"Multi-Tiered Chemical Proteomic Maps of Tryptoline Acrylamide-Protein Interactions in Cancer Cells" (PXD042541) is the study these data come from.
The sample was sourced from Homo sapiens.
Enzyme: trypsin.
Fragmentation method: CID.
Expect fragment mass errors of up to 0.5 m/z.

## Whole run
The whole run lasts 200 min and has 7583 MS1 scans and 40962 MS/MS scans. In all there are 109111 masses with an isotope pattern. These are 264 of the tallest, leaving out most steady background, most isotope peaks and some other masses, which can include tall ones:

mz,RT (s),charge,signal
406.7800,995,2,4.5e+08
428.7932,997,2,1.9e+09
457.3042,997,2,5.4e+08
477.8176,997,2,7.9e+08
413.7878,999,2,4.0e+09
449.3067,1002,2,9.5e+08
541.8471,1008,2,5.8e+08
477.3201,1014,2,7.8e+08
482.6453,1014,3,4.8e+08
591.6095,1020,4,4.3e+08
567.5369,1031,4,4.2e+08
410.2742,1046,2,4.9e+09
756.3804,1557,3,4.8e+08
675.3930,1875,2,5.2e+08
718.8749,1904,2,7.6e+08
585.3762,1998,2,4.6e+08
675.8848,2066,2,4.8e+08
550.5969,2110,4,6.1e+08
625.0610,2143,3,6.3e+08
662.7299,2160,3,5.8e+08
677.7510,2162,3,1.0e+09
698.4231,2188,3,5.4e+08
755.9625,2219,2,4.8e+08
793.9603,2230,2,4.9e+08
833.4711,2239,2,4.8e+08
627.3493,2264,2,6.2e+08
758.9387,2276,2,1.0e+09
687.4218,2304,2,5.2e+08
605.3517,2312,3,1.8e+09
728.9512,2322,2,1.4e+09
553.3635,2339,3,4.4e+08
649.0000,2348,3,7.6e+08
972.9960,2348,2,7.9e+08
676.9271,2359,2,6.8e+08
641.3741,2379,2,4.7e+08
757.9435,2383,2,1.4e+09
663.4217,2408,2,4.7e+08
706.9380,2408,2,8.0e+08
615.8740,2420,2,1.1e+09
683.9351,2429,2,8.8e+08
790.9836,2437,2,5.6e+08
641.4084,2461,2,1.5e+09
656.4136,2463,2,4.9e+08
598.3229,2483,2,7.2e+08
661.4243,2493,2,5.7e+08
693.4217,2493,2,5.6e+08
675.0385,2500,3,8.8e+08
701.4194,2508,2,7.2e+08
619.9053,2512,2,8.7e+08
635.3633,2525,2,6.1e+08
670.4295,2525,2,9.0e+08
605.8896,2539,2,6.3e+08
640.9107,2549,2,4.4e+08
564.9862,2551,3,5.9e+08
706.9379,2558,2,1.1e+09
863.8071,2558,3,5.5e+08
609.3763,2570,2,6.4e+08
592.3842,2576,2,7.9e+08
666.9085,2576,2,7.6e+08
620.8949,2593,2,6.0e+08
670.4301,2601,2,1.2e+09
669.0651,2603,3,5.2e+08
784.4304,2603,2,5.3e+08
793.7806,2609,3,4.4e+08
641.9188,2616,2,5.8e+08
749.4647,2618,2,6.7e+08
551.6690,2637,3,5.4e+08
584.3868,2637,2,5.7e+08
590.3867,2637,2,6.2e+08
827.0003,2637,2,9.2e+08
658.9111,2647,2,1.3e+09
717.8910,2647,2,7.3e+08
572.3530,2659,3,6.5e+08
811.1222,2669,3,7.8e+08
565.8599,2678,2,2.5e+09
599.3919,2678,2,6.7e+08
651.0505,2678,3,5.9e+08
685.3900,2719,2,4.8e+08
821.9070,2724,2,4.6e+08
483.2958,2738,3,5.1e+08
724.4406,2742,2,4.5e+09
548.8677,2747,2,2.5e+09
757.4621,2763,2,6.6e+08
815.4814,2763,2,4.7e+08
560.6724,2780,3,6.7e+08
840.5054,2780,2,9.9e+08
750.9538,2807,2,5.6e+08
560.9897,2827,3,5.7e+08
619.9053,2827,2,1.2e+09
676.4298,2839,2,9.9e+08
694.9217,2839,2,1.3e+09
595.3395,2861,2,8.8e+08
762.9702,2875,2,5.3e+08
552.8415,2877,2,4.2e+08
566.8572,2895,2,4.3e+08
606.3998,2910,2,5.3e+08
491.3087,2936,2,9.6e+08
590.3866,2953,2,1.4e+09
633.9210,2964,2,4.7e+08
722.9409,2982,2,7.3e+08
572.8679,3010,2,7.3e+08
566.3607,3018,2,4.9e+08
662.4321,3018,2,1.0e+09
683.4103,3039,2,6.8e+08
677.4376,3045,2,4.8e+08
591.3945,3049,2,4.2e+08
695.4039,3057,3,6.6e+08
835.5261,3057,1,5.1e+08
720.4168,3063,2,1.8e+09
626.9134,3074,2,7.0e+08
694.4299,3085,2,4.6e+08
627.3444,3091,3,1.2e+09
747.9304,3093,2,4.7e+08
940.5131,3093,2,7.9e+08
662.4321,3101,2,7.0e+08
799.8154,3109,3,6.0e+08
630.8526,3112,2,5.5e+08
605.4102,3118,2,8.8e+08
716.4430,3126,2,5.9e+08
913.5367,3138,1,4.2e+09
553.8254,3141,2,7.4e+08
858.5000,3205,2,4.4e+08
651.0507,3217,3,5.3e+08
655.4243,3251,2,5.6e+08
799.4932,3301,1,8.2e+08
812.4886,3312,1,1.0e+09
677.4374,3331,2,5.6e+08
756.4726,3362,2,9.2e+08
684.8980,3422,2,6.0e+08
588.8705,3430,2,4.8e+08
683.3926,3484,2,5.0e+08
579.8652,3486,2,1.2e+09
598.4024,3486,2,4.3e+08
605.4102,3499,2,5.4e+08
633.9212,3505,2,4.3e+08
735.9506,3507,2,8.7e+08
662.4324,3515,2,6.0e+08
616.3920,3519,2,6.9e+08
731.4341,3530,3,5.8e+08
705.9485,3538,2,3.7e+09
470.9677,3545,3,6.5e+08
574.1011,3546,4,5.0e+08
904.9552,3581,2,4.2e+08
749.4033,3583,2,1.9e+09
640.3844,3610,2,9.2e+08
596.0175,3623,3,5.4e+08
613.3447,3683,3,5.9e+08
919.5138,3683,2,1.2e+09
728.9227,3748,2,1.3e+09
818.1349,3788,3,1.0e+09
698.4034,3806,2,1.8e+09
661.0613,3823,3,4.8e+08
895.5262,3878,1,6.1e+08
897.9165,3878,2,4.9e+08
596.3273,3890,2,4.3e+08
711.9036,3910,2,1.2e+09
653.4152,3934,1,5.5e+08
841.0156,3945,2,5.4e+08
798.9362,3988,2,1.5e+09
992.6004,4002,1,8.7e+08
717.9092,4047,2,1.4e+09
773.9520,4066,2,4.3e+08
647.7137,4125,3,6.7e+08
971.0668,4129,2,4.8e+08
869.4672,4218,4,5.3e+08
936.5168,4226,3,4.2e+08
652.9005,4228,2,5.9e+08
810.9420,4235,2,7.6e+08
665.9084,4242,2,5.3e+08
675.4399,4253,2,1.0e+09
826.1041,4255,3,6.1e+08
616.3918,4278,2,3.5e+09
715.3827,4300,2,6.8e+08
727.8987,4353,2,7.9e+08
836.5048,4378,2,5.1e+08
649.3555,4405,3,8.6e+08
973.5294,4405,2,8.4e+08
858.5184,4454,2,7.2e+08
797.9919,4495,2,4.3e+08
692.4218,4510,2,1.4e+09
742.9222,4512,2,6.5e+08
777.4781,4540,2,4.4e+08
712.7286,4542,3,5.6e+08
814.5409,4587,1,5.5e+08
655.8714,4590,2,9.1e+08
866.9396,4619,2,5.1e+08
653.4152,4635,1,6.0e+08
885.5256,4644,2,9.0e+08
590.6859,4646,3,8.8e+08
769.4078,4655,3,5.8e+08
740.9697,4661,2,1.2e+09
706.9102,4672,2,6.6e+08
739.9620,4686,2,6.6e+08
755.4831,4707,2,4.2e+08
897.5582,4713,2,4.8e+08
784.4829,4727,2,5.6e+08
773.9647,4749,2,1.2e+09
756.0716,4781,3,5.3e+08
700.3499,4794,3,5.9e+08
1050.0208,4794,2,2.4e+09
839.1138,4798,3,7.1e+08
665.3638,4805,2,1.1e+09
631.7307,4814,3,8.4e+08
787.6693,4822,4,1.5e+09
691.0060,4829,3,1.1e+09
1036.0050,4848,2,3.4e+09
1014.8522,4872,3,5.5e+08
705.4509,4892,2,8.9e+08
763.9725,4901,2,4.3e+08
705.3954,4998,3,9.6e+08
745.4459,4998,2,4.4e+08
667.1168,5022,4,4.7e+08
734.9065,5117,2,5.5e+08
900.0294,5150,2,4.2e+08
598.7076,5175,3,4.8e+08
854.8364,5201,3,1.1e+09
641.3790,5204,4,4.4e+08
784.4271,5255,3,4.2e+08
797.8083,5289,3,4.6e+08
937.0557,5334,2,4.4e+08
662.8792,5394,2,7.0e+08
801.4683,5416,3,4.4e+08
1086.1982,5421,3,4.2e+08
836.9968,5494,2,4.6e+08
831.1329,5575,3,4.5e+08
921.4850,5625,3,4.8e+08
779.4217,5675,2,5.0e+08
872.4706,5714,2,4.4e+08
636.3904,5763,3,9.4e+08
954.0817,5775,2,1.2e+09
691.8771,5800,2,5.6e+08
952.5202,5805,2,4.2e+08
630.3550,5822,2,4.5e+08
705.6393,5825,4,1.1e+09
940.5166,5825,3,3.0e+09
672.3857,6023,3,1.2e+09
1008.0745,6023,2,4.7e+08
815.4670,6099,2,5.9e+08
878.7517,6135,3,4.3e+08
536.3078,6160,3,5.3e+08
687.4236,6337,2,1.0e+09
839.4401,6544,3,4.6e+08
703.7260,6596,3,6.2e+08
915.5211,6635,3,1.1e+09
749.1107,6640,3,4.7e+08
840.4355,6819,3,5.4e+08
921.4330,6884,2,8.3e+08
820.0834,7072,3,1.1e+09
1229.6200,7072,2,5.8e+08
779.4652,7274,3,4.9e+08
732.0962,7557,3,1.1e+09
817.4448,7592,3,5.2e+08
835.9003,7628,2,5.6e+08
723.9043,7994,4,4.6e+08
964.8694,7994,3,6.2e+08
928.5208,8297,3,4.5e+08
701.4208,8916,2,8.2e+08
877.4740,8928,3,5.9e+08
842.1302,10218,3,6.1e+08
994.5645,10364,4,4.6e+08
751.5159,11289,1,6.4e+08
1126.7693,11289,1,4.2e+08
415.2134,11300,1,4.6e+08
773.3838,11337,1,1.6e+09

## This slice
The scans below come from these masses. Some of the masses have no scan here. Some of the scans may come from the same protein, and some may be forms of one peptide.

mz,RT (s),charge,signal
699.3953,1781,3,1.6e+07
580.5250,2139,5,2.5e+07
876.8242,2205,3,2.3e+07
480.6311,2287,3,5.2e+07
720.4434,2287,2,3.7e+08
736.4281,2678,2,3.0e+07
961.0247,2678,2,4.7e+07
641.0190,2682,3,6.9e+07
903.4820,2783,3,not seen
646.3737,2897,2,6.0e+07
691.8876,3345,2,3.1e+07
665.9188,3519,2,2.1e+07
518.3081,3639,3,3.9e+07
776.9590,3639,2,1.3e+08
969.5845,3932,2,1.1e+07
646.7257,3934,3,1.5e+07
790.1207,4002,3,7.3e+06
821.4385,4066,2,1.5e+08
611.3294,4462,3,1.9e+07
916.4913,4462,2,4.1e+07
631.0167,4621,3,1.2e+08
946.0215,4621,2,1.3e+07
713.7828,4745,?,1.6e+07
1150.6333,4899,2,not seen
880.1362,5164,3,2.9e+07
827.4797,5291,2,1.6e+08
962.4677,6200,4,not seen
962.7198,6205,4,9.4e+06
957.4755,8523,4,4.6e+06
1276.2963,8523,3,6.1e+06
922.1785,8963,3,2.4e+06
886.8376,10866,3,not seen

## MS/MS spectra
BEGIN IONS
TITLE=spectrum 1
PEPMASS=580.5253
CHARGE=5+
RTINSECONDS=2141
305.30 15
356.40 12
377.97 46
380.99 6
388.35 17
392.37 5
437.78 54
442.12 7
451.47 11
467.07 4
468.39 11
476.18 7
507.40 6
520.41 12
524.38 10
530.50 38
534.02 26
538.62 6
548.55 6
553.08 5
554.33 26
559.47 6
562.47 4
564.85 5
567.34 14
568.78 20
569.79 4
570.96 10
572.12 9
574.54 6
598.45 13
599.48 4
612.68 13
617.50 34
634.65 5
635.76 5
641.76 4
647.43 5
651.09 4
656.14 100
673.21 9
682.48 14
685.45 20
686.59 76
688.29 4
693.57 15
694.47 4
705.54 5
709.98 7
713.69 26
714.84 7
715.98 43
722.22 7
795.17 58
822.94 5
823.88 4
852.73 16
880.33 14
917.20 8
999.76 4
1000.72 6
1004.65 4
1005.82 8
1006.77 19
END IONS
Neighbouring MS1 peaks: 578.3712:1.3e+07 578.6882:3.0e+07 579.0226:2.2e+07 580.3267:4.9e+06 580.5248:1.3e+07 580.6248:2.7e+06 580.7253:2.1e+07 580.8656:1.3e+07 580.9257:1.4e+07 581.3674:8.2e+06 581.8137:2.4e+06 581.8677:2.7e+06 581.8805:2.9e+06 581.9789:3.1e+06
Assignments: nothing assigned
Possible identities: no reliable match

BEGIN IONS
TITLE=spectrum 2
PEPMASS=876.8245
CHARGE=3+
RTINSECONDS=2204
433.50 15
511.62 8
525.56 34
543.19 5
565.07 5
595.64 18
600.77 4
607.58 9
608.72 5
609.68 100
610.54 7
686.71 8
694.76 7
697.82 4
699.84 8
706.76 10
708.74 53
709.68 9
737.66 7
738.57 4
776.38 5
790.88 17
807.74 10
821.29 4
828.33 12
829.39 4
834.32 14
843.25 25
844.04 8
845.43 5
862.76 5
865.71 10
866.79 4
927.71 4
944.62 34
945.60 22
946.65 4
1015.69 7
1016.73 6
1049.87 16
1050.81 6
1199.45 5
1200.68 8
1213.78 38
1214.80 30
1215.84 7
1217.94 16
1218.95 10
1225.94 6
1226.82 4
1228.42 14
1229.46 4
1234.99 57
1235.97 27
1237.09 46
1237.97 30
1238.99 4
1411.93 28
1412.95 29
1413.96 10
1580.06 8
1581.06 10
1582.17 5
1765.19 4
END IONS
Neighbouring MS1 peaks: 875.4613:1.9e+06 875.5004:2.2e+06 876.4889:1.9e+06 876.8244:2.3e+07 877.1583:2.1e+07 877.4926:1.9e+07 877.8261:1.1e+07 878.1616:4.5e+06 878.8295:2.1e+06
Assignments: 609.68 (b(6)++), 708.74 (b(8)++), 1213.78 (y(12)), 525.56 (b(4)++), 944.62 (y(9)), 1214.80 (y(12) isotope), 1412.95 (y(14) isotope), 1411.93 (y(14)), 843.25 (b(11)++), 945.60 (y(9) isotope), 790.88 (y(16)++), 1049.87 (b(4)), 1217.94 (b(6)), 433.50 (b(2)++), 834.32 (y(17)++ or b(11)-H2O++), 706.76 (y(14)++), 1218.95 (b(6) isotope), 865.71 (b(2)), 807.74 (b(10)++), 607.58 (y(12)++), 1580.06 (y(16)), 1015.69 (y(10)), 737.66 (b(1)), 1050.81 (b(4) isotope), 1016.73 (y(10) isotope), 776.38 (y(7)), 866.79 (b(2) isotope), 1765.19 (b(12)-NH3), 738.57 (b(1) isotope)
Possible identities:
1. (tmtpro)-K(tmtpro)QPSPAPTPTAPAGAAC(cam)LER [very likely, 90%]
From: Transcription regulator protein BACH2 (BACH2, Q9BYV9)

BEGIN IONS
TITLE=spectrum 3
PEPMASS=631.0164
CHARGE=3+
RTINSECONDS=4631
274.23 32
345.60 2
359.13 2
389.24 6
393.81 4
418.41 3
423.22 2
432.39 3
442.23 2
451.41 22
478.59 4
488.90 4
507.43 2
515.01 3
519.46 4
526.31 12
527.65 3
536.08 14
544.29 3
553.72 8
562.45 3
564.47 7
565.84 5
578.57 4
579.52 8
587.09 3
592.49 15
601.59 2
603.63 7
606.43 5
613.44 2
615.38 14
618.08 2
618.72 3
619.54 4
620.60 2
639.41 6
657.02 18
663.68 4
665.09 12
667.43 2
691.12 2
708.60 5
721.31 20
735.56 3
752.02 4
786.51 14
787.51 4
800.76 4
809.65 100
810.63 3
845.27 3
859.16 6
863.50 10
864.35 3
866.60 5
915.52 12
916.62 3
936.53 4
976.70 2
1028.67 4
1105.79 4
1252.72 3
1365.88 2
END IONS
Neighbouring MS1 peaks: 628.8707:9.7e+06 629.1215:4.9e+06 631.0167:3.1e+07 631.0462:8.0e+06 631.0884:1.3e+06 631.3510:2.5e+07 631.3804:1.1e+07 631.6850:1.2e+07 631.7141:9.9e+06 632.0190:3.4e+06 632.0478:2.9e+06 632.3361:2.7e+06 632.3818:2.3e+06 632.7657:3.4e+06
Assignments: 809.65 (b(11)++), 274.23 (y(2)), 786.51 (y(6)), 526.31 (y(4)), 915.52 (y(7)), 863.50 (b(5)), 553.72 (b(7)++), 859.16 (b(12)++), 389.24 (y(3)), 639.41 (y(5)), 606.43 (b(3)), 488.90 (b(6)++), 752.02 (b(10)++), 519.46 (b(2)), 1105.79 (b(7)), 787.51 (y(6) isotope), 393.81 (y(6)++), 1028.67 (y(8)), 864.35 (b(5) isotope), 515.01 (y(8)++), 418.41 (b(1)), 735.56 (b(4)), 544.29 (b(7)-H2O++), 916.62 (y(7) isotope), 1252.72 (b(8)), 976.70 (b(6)), 1365.88 (b(9))
Possible identities:
1. (tmtpro)-LTSEQLEFIHDVR [near certain, 99%]
From: Transcription regulator protein BACH2 (BACH2, Q9BYV9)

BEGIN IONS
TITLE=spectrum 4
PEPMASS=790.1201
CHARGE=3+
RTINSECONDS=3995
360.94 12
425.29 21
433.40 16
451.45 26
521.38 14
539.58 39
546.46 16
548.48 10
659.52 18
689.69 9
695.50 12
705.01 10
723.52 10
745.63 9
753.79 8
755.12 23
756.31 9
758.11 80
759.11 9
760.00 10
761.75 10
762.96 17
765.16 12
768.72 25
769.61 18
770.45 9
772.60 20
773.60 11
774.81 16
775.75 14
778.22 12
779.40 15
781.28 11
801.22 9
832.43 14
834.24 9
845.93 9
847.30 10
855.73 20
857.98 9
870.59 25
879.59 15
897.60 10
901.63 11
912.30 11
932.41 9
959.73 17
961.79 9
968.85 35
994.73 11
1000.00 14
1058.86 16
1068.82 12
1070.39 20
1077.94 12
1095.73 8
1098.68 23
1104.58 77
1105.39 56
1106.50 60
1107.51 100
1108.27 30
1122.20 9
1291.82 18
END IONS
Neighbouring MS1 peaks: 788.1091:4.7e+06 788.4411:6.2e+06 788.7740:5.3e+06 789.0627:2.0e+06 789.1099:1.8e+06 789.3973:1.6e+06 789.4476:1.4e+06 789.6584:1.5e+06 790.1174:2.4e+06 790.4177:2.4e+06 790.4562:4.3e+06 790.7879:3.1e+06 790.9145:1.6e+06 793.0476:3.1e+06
Assignments: 539.58 (y(6)++), 968.85 (y(14)++), 451.45 (y(1)), 768.72 (y(10)++), 855.73 (y(12)++), 659.52 (b(3)), 1291.82 (b(9)), 959.73 (b(14)++ or y(14)-H2O++), 433.40 (b(1)), 546.46 (b(2)), 360.94 (y(3)++), 912.30 (y(13)++), 961.79 (b(6))
Possible identities:
1. (tmtpro)-QLLSSQNTDLDELRK(tmtpro) [near certain, 99%]
From: TBC1 domain family member 22B (TBC1D22B, Q9NU19)

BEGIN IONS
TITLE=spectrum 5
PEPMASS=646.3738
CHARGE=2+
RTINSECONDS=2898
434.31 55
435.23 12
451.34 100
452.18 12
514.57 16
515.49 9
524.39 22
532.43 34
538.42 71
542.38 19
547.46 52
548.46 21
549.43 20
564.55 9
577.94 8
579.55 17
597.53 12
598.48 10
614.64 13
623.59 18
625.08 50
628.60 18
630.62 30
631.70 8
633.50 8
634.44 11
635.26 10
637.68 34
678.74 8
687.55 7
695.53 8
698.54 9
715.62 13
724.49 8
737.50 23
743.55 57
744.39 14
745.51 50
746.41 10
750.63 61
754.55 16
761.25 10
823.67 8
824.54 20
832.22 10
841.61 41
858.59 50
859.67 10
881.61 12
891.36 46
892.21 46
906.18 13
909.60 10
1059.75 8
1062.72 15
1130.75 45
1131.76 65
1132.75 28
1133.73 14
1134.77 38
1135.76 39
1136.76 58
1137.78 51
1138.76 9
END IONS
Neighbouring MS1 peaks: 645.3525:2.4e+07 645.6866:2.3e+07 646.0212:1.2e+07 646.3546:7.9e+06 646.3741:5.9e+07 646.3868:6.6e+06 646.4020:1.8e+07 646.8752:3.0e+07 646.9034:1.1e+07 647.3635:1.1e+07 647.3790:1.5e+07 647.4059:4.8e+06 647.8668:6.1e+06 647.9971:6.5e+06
Assignments: 743.55 (b(4)), 434.31 (b(1)), 547.46 (b(2)), 858.59 (y(7)), 745.51 (y(6)), 637.68 (precursor-H2O++), 548.46 (b(2) isotope), 744.39 (b(4) isotope), 435.23 (b(1) isotope), 746.41 (y(6) isotope), 859.67 (y(7) isotope)
Possible identities:
1. (tmtpro)-ELPVPNYR [toss-up, 45%]
From: Rho GTPase-activating protein 30 (ARHGAP30, Q7Z6I6), if the peptide is right

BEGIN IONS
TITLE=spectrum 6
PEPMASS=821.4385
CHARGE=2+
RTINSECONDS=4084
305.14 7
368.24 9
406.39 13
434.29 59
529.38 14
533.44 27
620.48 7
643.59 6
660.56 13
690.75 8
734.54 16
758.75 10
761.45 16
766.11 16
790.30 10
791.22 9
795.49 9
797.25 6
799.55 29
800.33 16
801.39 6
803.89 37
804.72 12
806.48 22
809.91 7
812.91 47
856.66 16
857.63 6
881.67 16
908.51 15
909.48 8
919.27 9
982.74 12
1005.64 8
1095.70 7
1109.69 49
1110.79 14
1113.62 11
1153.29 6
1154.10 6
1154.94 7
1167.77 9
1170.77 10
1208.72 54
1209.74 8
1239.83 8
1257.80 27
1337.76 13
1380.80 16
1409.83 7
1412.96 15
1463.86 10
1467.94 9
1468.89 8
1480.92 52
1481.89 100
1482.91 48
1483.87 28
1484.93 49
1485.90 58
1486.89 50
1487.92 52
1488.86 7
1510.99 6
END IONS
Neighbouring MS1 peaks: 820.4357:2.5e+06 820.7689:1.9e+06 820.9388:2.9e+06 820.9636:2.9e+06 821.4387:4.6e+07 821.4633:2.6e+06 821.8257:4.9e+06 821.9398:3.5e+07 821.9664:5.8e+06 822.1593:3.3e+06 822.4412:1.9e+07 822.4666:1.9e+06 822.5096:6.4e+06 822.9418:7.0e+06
Assignments: 434.29 (b(1)), 1208.72 (y(11)), 1109.69 (y(10)), 812.91 (precursor-H2O++), 533.44 (b(2)), 1257.80 (b(9)), 881.67 (b(5)), 761.45 (y(7)), 734.54 (b(4)), 908.51 (y(8)), 529.38 (y(5)), 1110.79 (y(10) isotope), 1337.76 (b(10)-NH3), 406.39 (a(1)), 660.56 (y(6)), 982.74 (b(6)), 1113.62 (b(7)), 1170.77 (b(8)), 1467.94 (b(11)), 1005.64 (y(9)-NH3), 1468.89 (b(11) isotope), 1239.83 (b(9)-H2O), 1209.74 (y(11) isotope), 909.48 (y(8) isotope), 620.48 (b(3)), 1095.70 (b(7)-H2O), 643.59 (y(6)-NH3)
Possible identities:
1. (tmtpro)-EVSNFTMGSPLR [near certain, 99%]
From: Transcription regulator protein BACH2 (BACH2, Q9BYV9)

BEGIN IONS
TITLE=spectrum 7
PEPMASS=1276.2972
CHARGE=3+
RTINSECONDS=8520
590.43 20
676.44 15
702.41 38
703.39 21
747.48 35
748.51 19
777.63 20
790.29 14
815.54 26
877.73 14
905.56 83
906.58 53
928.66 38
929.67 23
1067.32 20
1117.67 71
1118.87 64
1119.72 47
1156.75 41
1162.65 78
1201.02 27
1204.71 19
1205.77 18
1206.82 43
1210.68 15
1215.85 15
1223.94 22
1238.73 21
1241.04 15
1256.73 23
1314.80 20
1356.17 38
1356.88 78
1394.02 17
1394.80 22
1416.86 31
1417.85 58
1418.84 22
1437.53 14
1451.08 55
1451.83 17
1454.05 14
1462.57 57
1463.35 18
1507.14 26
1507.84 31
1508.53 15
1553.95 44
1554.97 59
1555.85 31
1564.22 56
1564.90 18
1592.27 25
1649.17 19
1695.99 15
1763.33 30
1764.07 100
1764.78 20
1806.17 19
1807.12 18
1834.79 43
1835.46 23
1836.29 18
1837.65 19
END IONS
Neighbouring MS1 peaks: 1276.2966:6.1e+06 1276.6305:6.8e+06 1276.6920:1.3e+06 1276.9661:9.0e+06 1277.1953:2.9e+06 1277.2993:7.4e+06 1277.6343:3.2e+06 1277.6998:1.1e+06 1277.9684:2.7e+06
Assignments: 905.56 (b(5)), 1117.67 (b(7)), 906.58 (b(5) isotope), 1553.95 (y(13)), 702.41 (y(6)), 928.66 (y(8)), 1416.86 (y(12)), 1763.33 (b(28)++), 815.54 (y(7)), 1507.14 (b(23)++), 1256.73 (y(11)), 703.39 (y(6) isotope), 1238.73 (y(11)-H2O), 777.63 (y(13)++), 1067.32 (y(18)++), 1204.71 (b(8)), 1394.02 (b(21)++), 877.73 (y(15)++)
Possible identities:
1. (ac)-SVDEK(tmtpro)PDSPMYVYESTVHC(cam)TNILLGLNDQR [very likely, 90%]
From: Transcription regulator protein BACH2 (BACH2, Q9BYV9)

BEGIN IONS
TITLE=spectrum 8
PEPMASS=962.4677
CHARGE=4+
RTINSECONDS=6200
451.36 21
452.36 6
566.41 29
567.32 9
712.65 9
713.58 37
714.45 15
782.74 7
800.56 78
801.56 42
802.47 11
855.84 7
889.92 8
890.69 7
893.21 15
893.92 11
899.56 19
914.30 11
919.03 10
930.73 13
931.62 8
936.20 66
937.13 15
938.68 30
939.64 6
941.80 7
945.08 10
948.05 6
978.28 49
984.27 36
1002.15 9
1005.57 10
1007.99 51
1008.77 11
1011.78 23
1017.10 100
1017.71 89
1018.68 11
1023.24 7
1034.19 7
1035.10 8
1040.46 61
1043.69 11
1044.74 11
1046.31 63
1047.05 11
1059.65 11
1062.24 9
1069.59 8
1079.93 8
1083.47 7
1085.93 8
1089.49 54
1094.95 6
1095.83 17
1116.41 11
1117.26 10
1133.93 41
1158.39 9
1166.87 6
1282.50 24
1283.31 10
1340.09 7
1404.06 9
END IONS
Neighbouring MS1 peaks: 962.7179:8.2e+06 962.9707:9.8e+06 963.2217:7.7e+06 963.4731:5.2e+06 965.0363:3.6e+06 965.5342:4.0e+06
Assignments: 800.56 (y(4)), 801.56 (y(4) isotope), 713.58 (y(3)), 566.41 (y(2)), 451.36 (y(1)), 899.56 (y(5)), 893.21 (y(14)-H2O++ or b(20)+++), 714.45 (y(3) isotope), 1116.41 (b(16)++), 1043.69 (y(7)), 1002.15 (y(23)+++), 567.32 (y(2) isotope), 712.65 (b(9)++), 889.92 (b(12)++), 1035.10 (y(16)++), 1023.24 (b(14)++), 1166.87 (b(17)++), 452.36 (y(1) isotope)
Possible identities:
1. (tmtpro)-MTVAHMWFDNQIHEADTTENQSGVSFDK(tmtpro) [near certain, 99%]
From: Sodium/potassium-transporting ATPase subunit alpha-1 (ATP1A1, P05023)

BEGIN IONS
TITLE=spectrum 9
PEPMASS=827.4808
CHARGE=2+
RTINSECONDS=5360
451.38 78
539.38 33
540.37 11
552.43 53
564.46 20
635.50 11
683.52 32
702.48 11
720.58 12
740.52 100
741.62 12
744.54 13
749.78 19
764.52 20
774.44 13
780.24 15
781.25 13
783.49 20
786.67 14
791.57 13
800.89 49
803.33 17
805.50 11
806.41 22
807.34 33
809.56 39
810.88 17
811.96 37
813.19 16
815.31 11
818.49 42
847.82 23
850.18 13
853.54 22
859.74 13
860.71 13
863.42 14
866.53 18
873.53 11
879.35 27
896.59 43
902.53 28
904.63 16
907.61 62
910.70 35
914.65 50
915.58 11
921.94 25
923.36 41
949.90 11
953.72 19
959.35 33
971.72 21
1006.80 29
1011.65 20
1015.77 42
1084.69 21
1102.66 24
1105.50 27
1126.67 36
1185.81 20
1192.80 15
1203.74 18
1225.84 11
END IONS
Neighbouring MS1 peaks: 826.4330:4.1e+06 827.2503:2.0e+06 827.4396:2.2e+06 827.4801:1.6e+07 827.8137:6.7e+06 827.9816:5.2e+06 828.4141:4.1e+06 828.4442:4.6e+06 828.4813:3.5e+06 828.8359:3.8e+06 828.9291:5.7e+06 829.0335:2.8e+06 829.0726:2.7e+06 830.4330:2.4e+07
Assignments: nothing assigned
Possible identities: not identified

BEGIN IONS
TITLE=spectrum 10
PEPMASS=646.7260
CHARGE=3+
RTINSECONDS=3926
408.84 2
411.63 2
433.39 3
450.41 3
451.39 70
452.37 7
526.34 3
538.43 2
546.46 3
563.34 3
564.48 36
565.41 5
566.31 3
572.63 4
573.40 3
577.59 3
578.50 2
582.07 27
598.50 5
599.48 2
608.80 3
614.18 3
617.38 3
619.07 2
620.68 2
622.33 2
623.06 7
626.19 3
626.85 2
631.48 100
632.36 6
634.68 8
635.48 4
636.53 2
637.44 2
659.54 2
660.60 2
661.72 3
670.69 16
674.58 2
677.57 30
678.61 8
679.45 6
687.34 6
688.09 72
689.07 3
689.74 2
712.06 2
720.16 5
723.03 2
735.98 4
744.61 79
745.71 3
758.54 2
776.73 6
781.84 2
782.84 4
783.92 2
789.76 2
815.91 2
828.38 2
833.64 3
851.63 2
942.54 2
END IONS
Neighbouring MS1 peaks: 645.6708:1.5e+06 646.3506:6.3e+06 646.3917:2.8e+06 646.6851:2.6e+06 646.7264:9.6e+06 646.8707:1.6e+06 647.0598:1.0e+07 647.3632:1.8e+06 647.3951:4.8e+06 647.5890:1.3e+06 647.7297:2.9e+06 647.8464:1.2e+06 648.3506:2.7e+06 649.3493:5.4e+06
Assignments: 631.48 (b(9)++), 744.61 (b(11)++), 688.09 (b(10)++), 451.39 (y(1)), 564.48 (y(2)), 677.57 (y(3)), 582.07 (b(8)++), 678.61 (y(3) isotope), 452.37 (y(1) isotope), 776.73 (y(4)), 565.41 (y(2) isotope), 833.64 (b(5))
Possible identities:
1. (tmtpro)-QLGTESNQVLIK(tmtpro) [near certain, 99%]
From: F-box/WD repeat-containing protein 9 (FBXW9, Q5XUX1)

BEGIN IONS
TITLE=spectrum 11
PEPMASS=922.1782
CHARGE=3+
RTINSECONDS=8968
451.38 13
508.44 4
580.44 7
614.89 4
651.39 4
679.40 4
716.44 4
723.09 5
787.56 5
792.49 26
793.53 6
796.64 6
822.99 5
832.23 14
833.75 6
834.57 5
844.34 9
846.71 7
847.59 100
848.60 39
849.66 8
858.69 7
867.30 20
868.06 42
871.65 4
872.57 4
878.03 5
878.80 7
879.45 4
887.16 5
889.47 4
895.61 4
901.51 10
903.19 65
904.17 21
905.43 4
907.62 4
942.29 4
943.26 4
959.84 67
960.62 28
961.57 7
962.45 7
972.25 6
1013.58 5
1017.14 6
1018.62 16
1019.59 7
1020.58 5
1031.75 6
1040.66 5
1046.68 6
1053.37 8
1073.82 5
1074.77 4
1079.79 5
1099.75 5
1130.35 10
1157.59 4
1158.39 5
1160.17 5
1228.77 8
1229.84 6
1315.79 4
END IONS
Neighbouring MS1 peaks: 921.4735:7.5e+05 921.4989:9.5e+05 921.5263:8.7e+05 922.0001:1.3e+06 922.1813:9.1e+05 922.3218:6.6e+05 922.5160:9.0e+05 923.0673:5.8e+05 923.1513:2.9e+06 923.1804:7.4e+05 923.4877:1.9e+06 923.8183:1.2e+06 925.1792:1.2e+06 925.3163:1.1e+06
Assignments: 847.59 (y(5)), 959.84 (b(15)++), 903.19 (b(14)++), 848.60 (y(5) isotope), 792.49 (b(4)), 867.30 (b(13)++), 1018.62 (b(6)), 832.23 (b(12)++), 451.38 (y(1)), 1228.77 (b(8)), 580.44 (y(2)), 1019.59 (b(6) isotope), 1229.84 (b(8) isotope), 1031.75 (y(7)), 793.53 (b(4) isotope), 1315.79 (b(9)), 889.47 (b(5)), 679.40 (b(3))
Possible identities:
1. (tmtpro)-DQMLPEPISFEAAAIPVAEK(tmtpro) [near certain, 99%]
From: Transcription regulator protein BACH2 (BACH2, Q9BYV9)

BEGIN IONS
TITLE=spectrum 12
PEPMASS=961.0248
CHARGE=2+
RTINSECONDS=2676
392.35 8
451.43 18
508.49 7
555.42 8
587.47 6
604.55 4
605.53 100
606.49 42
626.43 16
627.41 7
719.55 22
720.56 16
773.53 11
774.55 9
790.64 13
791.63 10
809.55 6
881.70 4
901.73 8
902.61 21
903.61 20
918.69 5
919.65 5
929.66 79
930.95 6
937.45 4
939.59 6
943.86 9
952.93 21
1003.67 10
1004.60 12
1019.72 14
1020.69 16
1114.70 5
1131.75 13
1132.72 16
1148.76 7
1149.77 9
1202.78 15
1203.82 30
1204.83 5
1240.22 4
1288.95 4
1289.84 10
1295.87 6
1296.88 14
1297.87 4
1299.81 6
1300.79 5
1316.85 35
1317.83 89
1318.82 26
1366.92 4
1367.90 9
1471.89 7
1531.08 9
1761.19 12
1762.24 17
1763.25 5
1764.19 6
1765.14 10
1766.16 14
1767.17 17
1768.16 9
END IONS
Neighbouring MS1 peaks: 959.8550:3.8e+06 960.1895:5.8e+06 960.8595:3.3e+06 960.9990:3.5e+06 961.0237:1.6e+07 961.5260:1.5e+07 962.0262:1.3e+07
Assignments: 605.53 (y(3)), 606.49 (y(3) isotope), 1316.85 (b(9)), 719.55 (y(4)), 902.61 (b(5)), 952.93 (precursor-NH3++), 451.43 (y(1)), 626.43 (b(3)), 1202.78 (b(8)), 1019.72 (y(7)), 790.64 (y(5)), 1131.75 (b(7) or y(8)-NH3), 773.53 (b(4)), 1003.67 (b(6)), 555.42 (b(2)), 392.35 (b(1)), 901.73 (y(6)-NH3), 1148.76 (y(8)), 508.49 (y(2)), 627.41 (b(3) isotope), 587.47 (y(3)-H2O), 1299.81 (b(9)-NH3), 1295.87 (y(9)), 1114.70 (b(7)-NH3), 1300.79 (b(9)-NH3 isotope), 918.69 (y(6)), 1366.92 (y(10))
Possible identities:
1. (tmtpro)-SYAFETQANPGK(tmtpro) [near certain, 99%]
From: Rho GTPase-activating protein 30 (ARHGAP30, Q7Z6I6)

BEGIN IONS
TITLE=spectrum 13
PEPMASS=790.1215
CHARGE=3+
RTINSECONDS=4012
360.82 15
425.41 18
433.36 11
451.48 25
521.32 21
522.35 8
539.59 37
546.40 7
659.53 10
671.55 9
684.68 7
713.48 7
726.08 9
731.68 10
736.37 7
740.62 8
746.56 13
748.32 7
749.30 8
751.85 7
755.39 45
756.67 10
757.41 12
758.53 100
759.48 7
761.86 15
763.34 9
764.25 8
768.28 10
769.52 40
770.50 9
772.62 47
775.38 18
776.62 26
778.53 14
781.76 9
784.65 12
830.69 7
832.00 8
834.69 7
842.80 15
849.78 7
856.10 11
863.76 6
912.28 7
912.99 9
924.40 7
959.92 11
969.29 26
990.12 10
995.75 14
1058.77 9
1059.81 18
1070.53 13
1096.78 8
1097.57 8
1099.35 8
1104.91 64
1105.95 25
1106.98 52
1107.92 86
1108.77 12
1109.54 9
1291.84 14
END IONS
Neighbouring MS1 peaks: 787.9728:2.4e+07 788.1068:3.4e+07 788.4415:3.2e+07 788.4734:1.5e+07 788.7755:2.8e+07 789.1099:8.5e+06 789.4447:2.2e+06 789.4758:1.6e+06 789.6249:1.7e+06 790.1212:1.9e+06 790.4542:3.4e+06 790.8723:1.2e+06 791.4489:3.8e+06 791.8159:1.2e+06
The same precursor as scan 4 and at about the same time. Recurring here: scan 4's b(1), b(2), b(3), b(9), y(1), y(6)++ and y(13)++.
Assignments: 539.59 (y(6)++), 451.48 (y(1)), 425.41 (y(4)++), 1059.81 (y(6)-H2O), 1291.84 (b(9)), 746.56 (b(4)), 959.92 (b(14)++ or y(14)-H2O++), 433.36 (b(1)), 659.53 (b(3)), 546.40 (b(2)), 912.28 (y(13)++), 849.78 (y(4))
Possible identities:
1. (tmtpro)-QLLSSQNTDLDELRK(tmtpro) [near certain, 99%]
From: TBC1 domain family member 22B (TBC1D22B, Q9NU19)

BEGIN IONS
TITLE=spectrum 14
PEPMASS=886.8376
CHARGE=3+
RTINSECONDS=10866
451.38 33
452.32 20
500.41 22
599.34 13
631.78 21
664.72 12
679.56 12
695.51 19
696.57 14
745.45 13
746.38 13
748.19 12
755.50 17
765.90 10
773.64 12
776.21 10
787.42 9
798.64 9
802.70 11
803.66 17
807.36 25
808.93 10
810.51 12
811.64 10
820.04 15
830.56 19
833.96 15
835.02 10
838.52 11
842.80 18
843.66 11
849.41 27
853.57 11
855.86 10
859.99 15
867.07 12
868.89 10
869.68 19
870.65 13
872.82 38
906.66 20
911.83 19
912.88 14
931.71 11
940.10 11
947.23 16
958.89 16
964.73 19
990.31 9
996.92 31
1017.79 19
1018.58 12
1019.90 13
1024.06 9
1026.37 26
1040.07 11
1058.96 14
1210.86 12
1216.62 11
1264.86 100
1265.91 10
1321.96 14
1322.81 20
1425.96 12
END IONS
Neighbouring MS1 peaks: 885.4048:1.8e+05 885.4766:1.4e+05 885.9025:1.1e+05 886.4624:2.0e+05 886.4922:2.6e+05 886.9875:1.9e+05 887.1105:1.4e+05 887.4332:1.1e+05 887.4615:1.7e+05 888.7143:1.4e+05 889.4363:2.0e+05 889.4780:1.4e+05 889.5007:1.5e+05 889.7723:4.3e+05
Assignments: nothing assigned
Possible identities: not identified

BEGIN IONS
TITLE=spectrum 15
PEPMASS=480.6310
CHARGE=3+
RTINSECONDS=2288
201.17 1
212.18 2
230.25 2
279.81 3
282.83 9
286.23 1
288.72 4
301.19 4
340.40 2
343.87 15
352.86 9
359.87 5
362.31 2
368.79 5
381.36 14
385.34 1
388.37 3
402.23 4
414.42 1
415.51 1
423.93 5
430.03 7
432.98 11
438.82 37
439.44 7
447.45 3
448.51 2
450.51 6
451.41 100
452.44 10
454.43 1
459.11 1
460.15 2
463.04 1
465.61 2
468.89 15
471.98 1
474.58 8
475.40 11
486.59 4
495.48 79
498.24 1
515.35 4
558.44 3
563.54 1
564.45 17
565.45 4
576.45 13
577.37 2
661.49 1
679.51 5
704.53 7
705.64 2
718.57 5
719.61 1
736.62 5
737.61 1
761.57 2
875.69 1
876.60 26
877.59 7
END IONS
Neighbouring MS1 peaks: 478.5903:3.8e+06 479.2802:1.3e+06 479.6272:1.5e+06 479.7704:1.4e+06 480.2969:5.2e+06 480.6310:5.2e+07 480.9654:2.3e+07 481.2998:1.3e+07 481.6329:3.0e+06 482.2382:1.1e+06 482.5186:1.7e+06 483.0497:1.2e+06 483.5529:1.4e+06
Assignments: 451.41 (y(1)), 495.48 (b(7)++), 438.82 (b(6)++), 876.60 (b(6)), 564.45 (y(2)), 343.87 (b(4)-H2O++), 381.36 (b(5)++), 576.45 (b(3)), 475.40 (b(2)), 432.98 (y(5)++), 452.44 (y(1) isotope), 352.86 (b(4)++), 282.83 (y(2)++), 704.53 (b(4)), 877.59 (b(6) isotope), 368.79 (y(4)++), 736.62 (y(4)), 423.93 (y(5)-H2O++), 679.51 (y(3)), 565.45 (y(2) isotope), 558.44 (b(3)-H2O), 447.45 (a(2)), 340.40 (y(3)++), 577.37 (b(3) isotope), 362.31 (b(1)), 761.57 (b(5)), 705.64 (b(4) isotope), 737.61 (y(4) isotope)
Possible identities:
1. (tmtpro)-GITQGDLK(tmtpro) [near certain, 99%]
From: Transcription regulator protein BACH2 (BACH2, Q9BYV9)

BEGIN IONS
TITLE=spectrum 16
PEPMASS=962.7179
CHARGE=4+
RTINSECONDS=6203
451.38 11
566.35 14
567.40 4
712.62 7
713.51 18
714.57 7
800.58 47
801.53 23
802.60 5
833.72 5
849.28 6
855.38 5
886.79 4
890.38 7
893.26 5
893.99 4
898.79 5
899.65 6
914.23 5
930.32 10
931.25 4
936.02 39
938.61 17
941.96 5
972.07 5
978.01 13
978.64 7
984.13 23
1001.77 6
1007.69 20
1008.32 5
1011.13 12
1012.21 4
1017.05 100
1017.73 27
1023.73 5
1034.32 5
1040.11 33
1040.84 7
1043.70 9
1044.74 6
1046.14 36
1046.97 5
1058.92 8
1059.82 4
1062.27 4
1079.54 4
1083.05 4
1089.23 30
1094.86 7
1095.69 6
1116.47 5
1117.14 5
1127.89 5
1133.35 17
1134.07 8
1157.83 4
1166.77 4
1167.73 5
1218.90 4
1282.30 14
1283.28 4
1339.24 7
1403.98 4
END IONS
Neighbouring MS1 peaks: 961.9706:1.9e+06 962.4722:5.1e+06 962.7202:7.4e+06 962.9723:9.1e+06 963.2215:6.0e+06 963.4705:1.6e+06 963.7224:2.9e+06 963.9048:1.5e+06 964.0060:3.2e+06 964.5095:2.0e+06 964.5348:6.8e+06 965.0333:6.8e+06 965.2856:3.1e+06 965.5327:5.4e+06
Against scan 8, this peptide measures about 1.00 Da heavier. Recurring here: that scan's b(14)++, y(1), y(2), y(3), y(4), y(5) and y(7).
Assignments: 1017.05 (b(24)+++), 800.58 (y(4)), 936.02 (b(21)+++), 1046.14 (b(25)+++), 984.13 (b(23)+++), 801.53 (y(4) isotope), 713.51 (y(3)), 1133.35 (b(27)+++), 938.61 (y(6)-H2O), 566.35 (y(2)), 1282.30 (b(19)++), 978.01 (b(23)-H2O+++), 451.38 (y(1)), 1043.70 (y(7)), 714.57 (y(3) isotope), 1339.24 (b(20)++), 899.65 (y(5)), 1044.74 (y(7) isotope), 1023.73 (b(14)++), 567.40 (y(2) isotope)
Possible identities:
1. (tmtpro)-MTVAHMWFDN(deam)QIHEADTTENQSGVSFDK(tmtpro) [toss-up, 55%]
2. (tmtpro)-MTVAHMWFDNQ(deam)IHEADTTENQSGVSFDK(tmtpro) [long shot, 30%]
Too few site-determining ions to place the modification firmly.
From: Sodium/potassium-transporting ATPase subunit alpha-1 (ATP1A1, P05023)

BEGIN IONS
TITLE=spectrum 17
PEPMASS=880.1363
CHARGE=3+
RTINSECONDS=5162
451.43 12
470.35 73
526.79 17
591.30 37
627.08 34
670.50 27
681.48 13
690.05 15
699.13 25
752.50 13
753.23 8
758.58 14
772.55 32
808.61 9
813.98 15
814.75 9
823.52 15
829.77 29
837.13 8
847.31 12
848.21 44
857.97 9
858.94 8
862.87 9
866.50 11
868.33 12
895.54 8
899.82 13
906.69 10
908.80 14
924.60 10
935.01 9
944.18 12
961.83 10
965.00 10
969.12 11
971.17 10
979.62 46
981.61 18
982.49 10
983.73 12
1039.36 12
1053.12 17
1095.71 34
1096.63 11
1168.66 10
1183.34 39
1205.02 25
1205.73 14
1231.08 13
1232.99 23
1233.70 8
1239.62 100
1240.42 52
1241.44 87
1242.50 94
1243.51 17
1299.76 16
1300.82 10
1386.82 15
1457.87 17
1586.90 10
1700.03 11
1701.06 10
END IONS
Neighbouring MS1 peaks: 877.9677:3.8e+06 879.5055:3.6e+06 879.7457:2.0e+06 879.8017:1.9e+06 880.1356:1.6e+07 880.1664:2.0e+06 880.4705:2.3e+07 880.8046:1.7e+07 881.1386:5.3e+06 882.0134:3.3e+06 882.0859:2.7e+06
Assignments: 470.35 (b(3)++), 979.62 (b(14)++), 1183.34 (b(17)++), 591.30 (b(5)++), 1095.71 (y(10)), 627.08 (b(6)++), 772.55 (b(9)++), 829.77 (b(10)++), 670.50 (b(7)++), 699.13 (b(8)++), 1232.99 (b(18)++), 981.61 (y(9)), 1457.87 (y(14)), 1053.12 (b(15)++), 1299.76 (y(12)), 1386.82 (y(13)), 823.52 (y(7)), 908.80 (b(12)++), 681.48 (y(5)), 752.50 (y(6)), 944.18 (b(13)++), 1096.63 (y(10) isotope), 1700.03 (y(16)), 1701.06 (y(16) isotope), 1300.82 (y(12) isotope), 924.60 (y(8)), 1586.90 (y(15)), 982.49 (y(9) isotope), 857.97 (b(11)++)
Possible identities:
1. (tmtpro)-SK(tmtpro)DIEASGFNGTAAFMEVR [near certain, 99%]
From: Rho GTPase-activating protein 30 (ARHGAP30, Q7Z6I6)

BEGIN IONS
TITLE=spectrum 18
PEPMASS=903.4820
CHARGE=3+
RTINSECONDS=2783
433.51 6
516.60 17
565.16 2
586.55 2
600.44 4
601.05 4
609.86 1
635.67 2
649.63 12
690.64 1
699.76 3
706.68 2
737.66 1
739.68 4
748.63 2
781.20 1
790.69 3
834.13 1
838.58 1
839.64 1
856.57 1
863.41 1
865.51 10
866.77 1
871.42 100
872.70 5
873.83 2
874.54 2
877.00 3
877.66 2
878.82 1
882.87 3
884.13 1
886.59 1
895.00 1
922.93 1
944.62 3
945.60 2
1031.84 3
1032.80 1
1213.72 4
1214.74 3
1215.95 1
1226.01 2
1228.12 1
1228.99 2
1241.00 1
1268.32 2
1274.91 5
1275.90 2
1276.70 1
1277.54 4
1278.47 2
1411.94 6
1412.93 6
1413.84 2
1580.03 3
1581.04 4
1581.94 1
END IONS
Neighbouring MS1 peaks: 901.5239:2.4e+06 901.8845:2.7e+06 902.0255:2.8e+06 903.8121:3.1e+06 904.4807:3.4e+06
Assignments: 516.60 (b(4)-H3PO4++), 1412.93 (y(14) isotope), 433.51 (b(2)++), 1411.94 (y(14)), 600.44 (b(6)-H3PO4++), 1213.72 (y(12)), 1581.04 (y(16) isotope), 1580.03 (y(16)), 699.76 (b(8)-H3PO4++), 1214.74 (y(12) isotope), 944.62 (y(9)), 1031.84 (b(4)-H3PO4), 882.87 (b(12)-H3PO4++), 790.69 (y(16)++), 945.60 (y(9) isotope), 1032.80 (b(4)-H3PO4 isotope)
Possible identities:
1. (tmtpro)-K(tmtpro)QPS(ph)PAPTPTAPAGAAC(cam)LER [toss-up, 45%]
From: Transcription regulator protein BACH2 (BACH2, Q9BYV9), if the peptide is right

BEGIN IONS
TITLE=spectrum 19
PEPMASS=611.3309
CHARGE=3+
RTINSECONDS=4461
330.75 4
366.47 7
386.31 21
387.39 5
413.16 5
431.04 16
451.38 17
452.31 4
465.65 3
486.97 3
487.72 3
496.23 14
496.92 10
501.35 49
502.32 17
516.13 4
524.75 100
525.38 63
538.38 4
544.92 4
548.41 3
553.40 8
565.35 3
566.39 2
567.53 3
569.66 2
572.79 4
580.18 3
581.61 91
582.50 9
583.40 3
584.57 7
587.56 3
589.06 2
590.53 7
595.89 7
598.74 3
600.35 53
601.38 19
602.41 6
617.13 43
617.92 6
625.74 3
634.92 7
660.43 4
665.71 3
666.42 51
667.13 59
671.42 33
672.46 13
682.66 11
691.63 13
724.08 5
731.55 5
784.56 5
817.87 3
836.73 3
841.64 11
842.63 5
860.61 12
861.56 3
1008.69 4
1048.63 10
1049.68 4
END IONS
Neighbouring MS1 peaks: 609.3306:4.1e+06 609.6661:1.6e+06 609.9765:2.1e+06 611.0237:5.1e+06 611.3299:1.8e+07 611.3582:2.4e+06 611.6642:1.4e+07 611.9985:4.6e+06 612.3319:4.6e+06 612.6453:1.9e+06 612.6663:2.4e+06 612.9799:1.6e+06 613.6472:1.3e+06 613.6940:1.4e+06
Assignments: 524.75 (b(7)++), 581.61 (b(8)++), 600.35 (y(5)), 666.42 (b(10)++), 501.35 (y(4)), 617.13 (b(9)++), 671.42 (y(6)), 386.31 (y(3)), 601.38 (y(5) isotope), 502.32 (y(4) isotope), 431.04 (b(5)++), 672.46 (y(6) isotope), 691.63 (y(13)-H2O++), 860.61 (b(5)), 841.64 (y(8)), 1048.63 (b(7)), 731.55 (b(4)), 724.08 (b(11)++), 387.39 (y(3) isotope), 784.56 (y(7)), 660.43 (b(3)), 1049.68 (b(7) isotope), 486.97 (y(9)++), 861.56 (b(5) isotope)
Possible identities:
1. (tmtpro)-QNLAEMGLAVDPNR [near certain, 99%]
From: Nucleolar protein 16 (NOP16, Q9Y3C1)

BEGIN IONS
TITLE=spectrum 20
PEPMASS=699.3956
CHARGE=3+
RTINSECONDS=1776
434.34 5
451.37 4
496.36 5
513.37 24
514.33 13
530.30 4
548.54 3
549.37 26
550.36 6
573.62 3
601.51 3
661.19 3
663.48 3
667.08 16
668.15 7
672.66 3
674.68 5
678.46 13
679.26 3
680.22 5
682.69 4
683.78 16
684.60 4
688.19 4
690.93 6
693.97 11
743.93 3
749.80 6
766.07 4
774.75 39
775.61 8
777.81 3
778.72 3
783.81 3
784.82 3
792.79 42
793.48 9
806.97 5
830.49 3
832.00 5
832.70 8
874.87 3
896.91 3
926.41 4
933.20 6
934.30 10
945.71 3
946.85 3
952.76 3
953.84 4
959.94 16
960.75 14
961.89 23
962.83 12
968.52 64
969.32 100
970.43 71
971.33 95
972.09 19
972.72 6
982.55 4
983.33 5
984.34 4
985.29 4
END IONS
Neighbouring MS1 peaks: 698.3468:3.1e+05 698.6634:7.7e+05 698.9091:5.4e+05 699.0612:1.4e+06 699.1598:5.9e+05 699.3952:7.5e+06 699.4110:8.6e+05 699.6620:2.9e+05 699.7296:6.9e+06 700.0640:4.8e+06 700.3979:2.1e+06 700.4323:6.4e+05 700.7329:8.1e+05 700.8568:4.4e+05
Assignments: 792.79 (b(9)++), 774.75 (y(12)++), 549.37 (b(2)), 513.37 (y(5)), 961.89 (b(13)++), 934.30 (b(6)-NH3), 550.36 (b(2) isotope), 434.34 (b(1)), 945.71 (y(6))
Possible identities:
1. (tmtpro)-EDNSSNSLK(tmtpro)PGLAR [near certain, 99%]
From: Transcription regulator protein BACH2 (BACH2, Q9BYV9)

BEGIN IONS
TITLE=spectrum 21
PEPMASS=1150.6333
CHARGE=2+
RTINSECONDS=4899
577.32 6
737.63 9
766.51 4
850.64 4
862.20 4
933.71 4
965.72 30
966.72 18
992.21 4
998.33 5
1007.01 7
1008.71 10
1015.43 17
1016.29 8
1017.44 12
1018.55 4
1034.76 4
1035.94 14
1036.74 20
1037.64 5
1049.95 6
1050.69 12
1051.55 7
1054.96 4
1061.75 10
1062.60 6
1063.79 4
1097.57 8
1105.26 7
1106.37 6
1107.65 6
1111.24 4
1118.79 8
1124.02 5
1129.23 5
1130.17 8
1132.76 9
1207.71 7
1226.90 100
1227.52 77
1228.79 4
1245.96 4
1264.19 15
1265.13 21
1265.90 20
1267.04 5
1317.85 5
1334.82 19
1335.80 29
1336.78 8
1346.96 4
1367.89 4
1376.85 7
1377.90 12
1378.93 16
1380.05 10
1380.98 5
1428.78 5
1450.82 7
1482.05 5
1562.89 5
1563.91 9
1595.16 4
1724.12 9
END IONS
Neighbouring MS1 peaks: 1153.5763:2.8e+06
Assignments: 965.72 (b(3)), 1334.82 (y(10)), 966.72 (b(3) isotope), 1061.75 (y(8)), 737.63 (b(1)), 577.32 (y(4)), 1107.65 (b(4)-H2O), 1062.60 (y(8) isotope), 1562.89 (y(12)), 1317.85 (y(10)-NH3), 850.64 (b(2)), 933.71 (y(7))
Possible identities:
1. (tmtpro)-K(tmtpro)LDC(cam)IQNLEC(cam)EIR at M+1 [toss-up, 60%]
2. (tmtpro)-K(tmtpro)LDC(cam)IQ(deam)NLEC(cam)EIR [long shot, 10%]
3. (tmtpro)-K(tmtpro)LDC(cam)IQN(deam)LEC(cam)EIR [long shot, 10%]
The 1 Da shift has two readings: isotope or deamidation.
From: Transcription regulator protein BACH2 (BACH2, Q9BYV9), if the peptide is right

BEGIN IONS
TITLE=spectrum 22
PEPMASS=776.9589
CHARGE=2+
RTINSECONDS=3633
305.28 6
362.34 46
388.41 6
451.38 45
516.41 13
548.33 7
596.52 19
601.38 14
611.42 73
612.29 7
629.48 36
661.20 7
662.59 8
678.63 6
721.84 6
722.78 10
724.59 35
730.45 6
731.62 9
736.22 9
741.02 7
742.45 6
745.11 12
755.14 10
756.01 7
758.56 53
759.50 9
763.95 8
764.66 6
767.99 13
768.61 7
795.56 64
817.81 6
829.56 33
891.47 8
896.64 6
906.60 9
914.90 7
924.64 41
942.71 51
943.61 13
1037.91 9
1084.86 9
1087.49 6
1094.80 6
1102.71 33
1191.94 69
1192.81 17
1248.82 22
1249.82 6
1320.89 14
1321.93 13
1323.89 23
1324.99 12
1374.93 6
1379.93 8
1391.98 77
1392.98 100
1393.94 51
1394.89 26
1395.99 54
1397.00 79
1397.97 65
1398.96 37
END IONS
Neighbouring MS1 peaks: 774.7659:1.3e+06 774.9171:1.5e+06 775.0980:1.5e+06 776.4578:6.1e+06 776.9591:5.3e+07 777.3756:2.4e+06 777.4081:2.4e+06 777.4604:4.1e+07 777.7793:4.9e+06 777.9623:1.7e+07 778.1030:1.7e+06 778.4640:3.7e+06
Assignments: 611.42 (y(2)), 1191.94 (y(8)), 795.56 (y(4)), 758.56 (b(5)), 942.71 (b(7)), 362.34 (b(1)), 451.38 (y(1)), 924.64 (y(5)), 629.48 (b(4)), 724.59 (y(3)), 829.56 (b(6)), 1102.71 (b(8)), 596.52 (y(8)++), 1192.81 (y(8) isotope), 943.61 (b(7) isotope), 516.41 (b(3)), 767.99 (precursor-H2O++), 906.60 (y(5)-H2O), 759.50 (b(5) isotope), 612.29 (y(2) isotope), 730.45 (a(5)), 1094.80 (y(7))
Possible identities:
1. (tmtpro)-GPGLEALC(cam)K(tmtpro) [near certain, 99%]
From: Transcription regulator protein BACH2 (BACH2, Q9BYV9)

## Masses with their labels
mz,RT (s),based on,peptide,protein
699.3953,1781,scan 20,(tmtpro)-EDNSSNSLK(tmtpro)PGLAR,BACH2
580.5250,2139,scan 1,unlabelled,-
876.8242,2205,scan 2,(tmtpro)-K(tmtpro)QPSPAPTPTAPAGAAC(cam)LER,BACH2
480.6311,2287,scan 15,(tmtpro)-GITQGDLK(tmtpro),BACH2
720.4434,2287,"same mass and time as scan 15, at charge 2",(tmtpro)-GITQGDLK(tmtpro),BACH2
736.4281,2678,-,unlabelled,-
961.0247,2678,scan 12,(tmtpro)-SYAFETQANPGK(tmtpro),ARHGAP30
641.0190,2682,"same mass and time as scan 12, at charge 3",(tmtpro)-SYAFETQANPGK(tmtpro),ARHGAP30
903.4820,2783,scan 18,(tmtpro)-K(tmtpro)QPS(ph)PAPTPTAPAGAAC(cam)LER (only a guess),"BACH2, if the peptide is right"
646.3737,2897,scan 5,(tmtpro)-ELPVPNYR (only a guess),"ARHGAP30, if the peptide is right"
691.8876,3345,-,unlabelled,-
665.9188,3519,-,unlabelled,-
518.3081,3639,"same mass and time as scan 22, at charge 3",(tmtpro)-GPGLEALC(cam)K(tmtpro),BACH2
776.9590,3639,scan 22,(tmtpro)-GPGLEALC(cam)K(tmtpro),BACH2
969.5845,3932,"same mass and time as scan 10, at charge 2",(tmtpro)-QLGTESNQVLIK(tmtpro),FBXW9
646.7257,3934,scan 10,(tmtpro)-QLGTESNQVLIK(tmtpro),FBXW9
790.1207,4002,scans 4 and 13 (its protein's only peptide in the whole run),(tmtpro)-QLLSSQNTDLDELRK(tmtpro),TBC1D22B (rests on one peptide)
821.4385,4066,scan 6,(tmtpro)-EVSNFTMGSPLR,BACH2
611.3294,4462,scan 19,(tmtpro)-QNLAEMGLAVDPNR,NOP16
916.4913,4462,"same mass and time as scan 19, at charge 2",(tmtpro)-QNLAEMGLAVDPNR,NOP16
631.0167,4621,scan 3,(tmtpro)-LTSEQLEFIHDVR,BACH2
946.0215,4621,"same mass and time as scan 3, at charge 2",(tmtpro)-LTSEQLEFIHDVR,BACH2
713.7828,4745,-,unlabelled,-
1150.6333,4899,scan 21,(tmtpro)-K(tmtpro)LDC(cam)IQNLEC(cam)EIR at M+1 (uncertain),"BACH2, if the peptide is right"
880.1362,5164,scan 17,(tmtpro)-SK(tmtpro)DIEASGFNGTAAFMEVR,ARHGAP30
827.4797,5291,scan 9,unlabelled,-
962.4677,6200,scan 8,(tmtpro)-MTVAHMWFDNQIHEADTTENQSGVSFDK(tmtpro),ATP1A1
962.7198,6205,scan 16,(tmtpro)-MTVAHMWFDN(deam)QIHEADTTENQSGVSFDK(tmtpro) (site uncertain),ATP1A1
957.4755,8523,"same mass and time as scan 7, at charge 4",(ac)-SVDEK(tmtpro)PDSPMYVYESTVHC(cam)TNILLGLNDQR,BACH2
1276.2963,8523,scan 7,(ac)-SVDEK(tmtpro)PDSPMYVYESTVHC(cam)TNILLGLNDQR,BACH2
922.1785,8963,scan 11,(tmtpro)-DQMLPEPISFEAAAIPVAEK(tmtpro),BACH2
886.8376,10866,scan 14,unlabelled,-

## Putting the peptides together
- Scans 2, 3, 6, 7, 11, 15, 20 and 22: 8 peptides of Transcription regulator protein BACH2 (BACH2, Q9BYV9). These scans cover residues 2-31, 183-202, 259-272, 312-331, 375-382, 401-421 and 639-651 of its 841 residues. Scans 18 and 21 may belong here too.
- Scans 12 and 17: 2 peptides of Rho GTPase-activating protein 30 (ARHGAP30, Q7Z6I6). These scans cover residues 180-198 and 1086-1097 of its 1101 residues. Scan 5 may belong here too.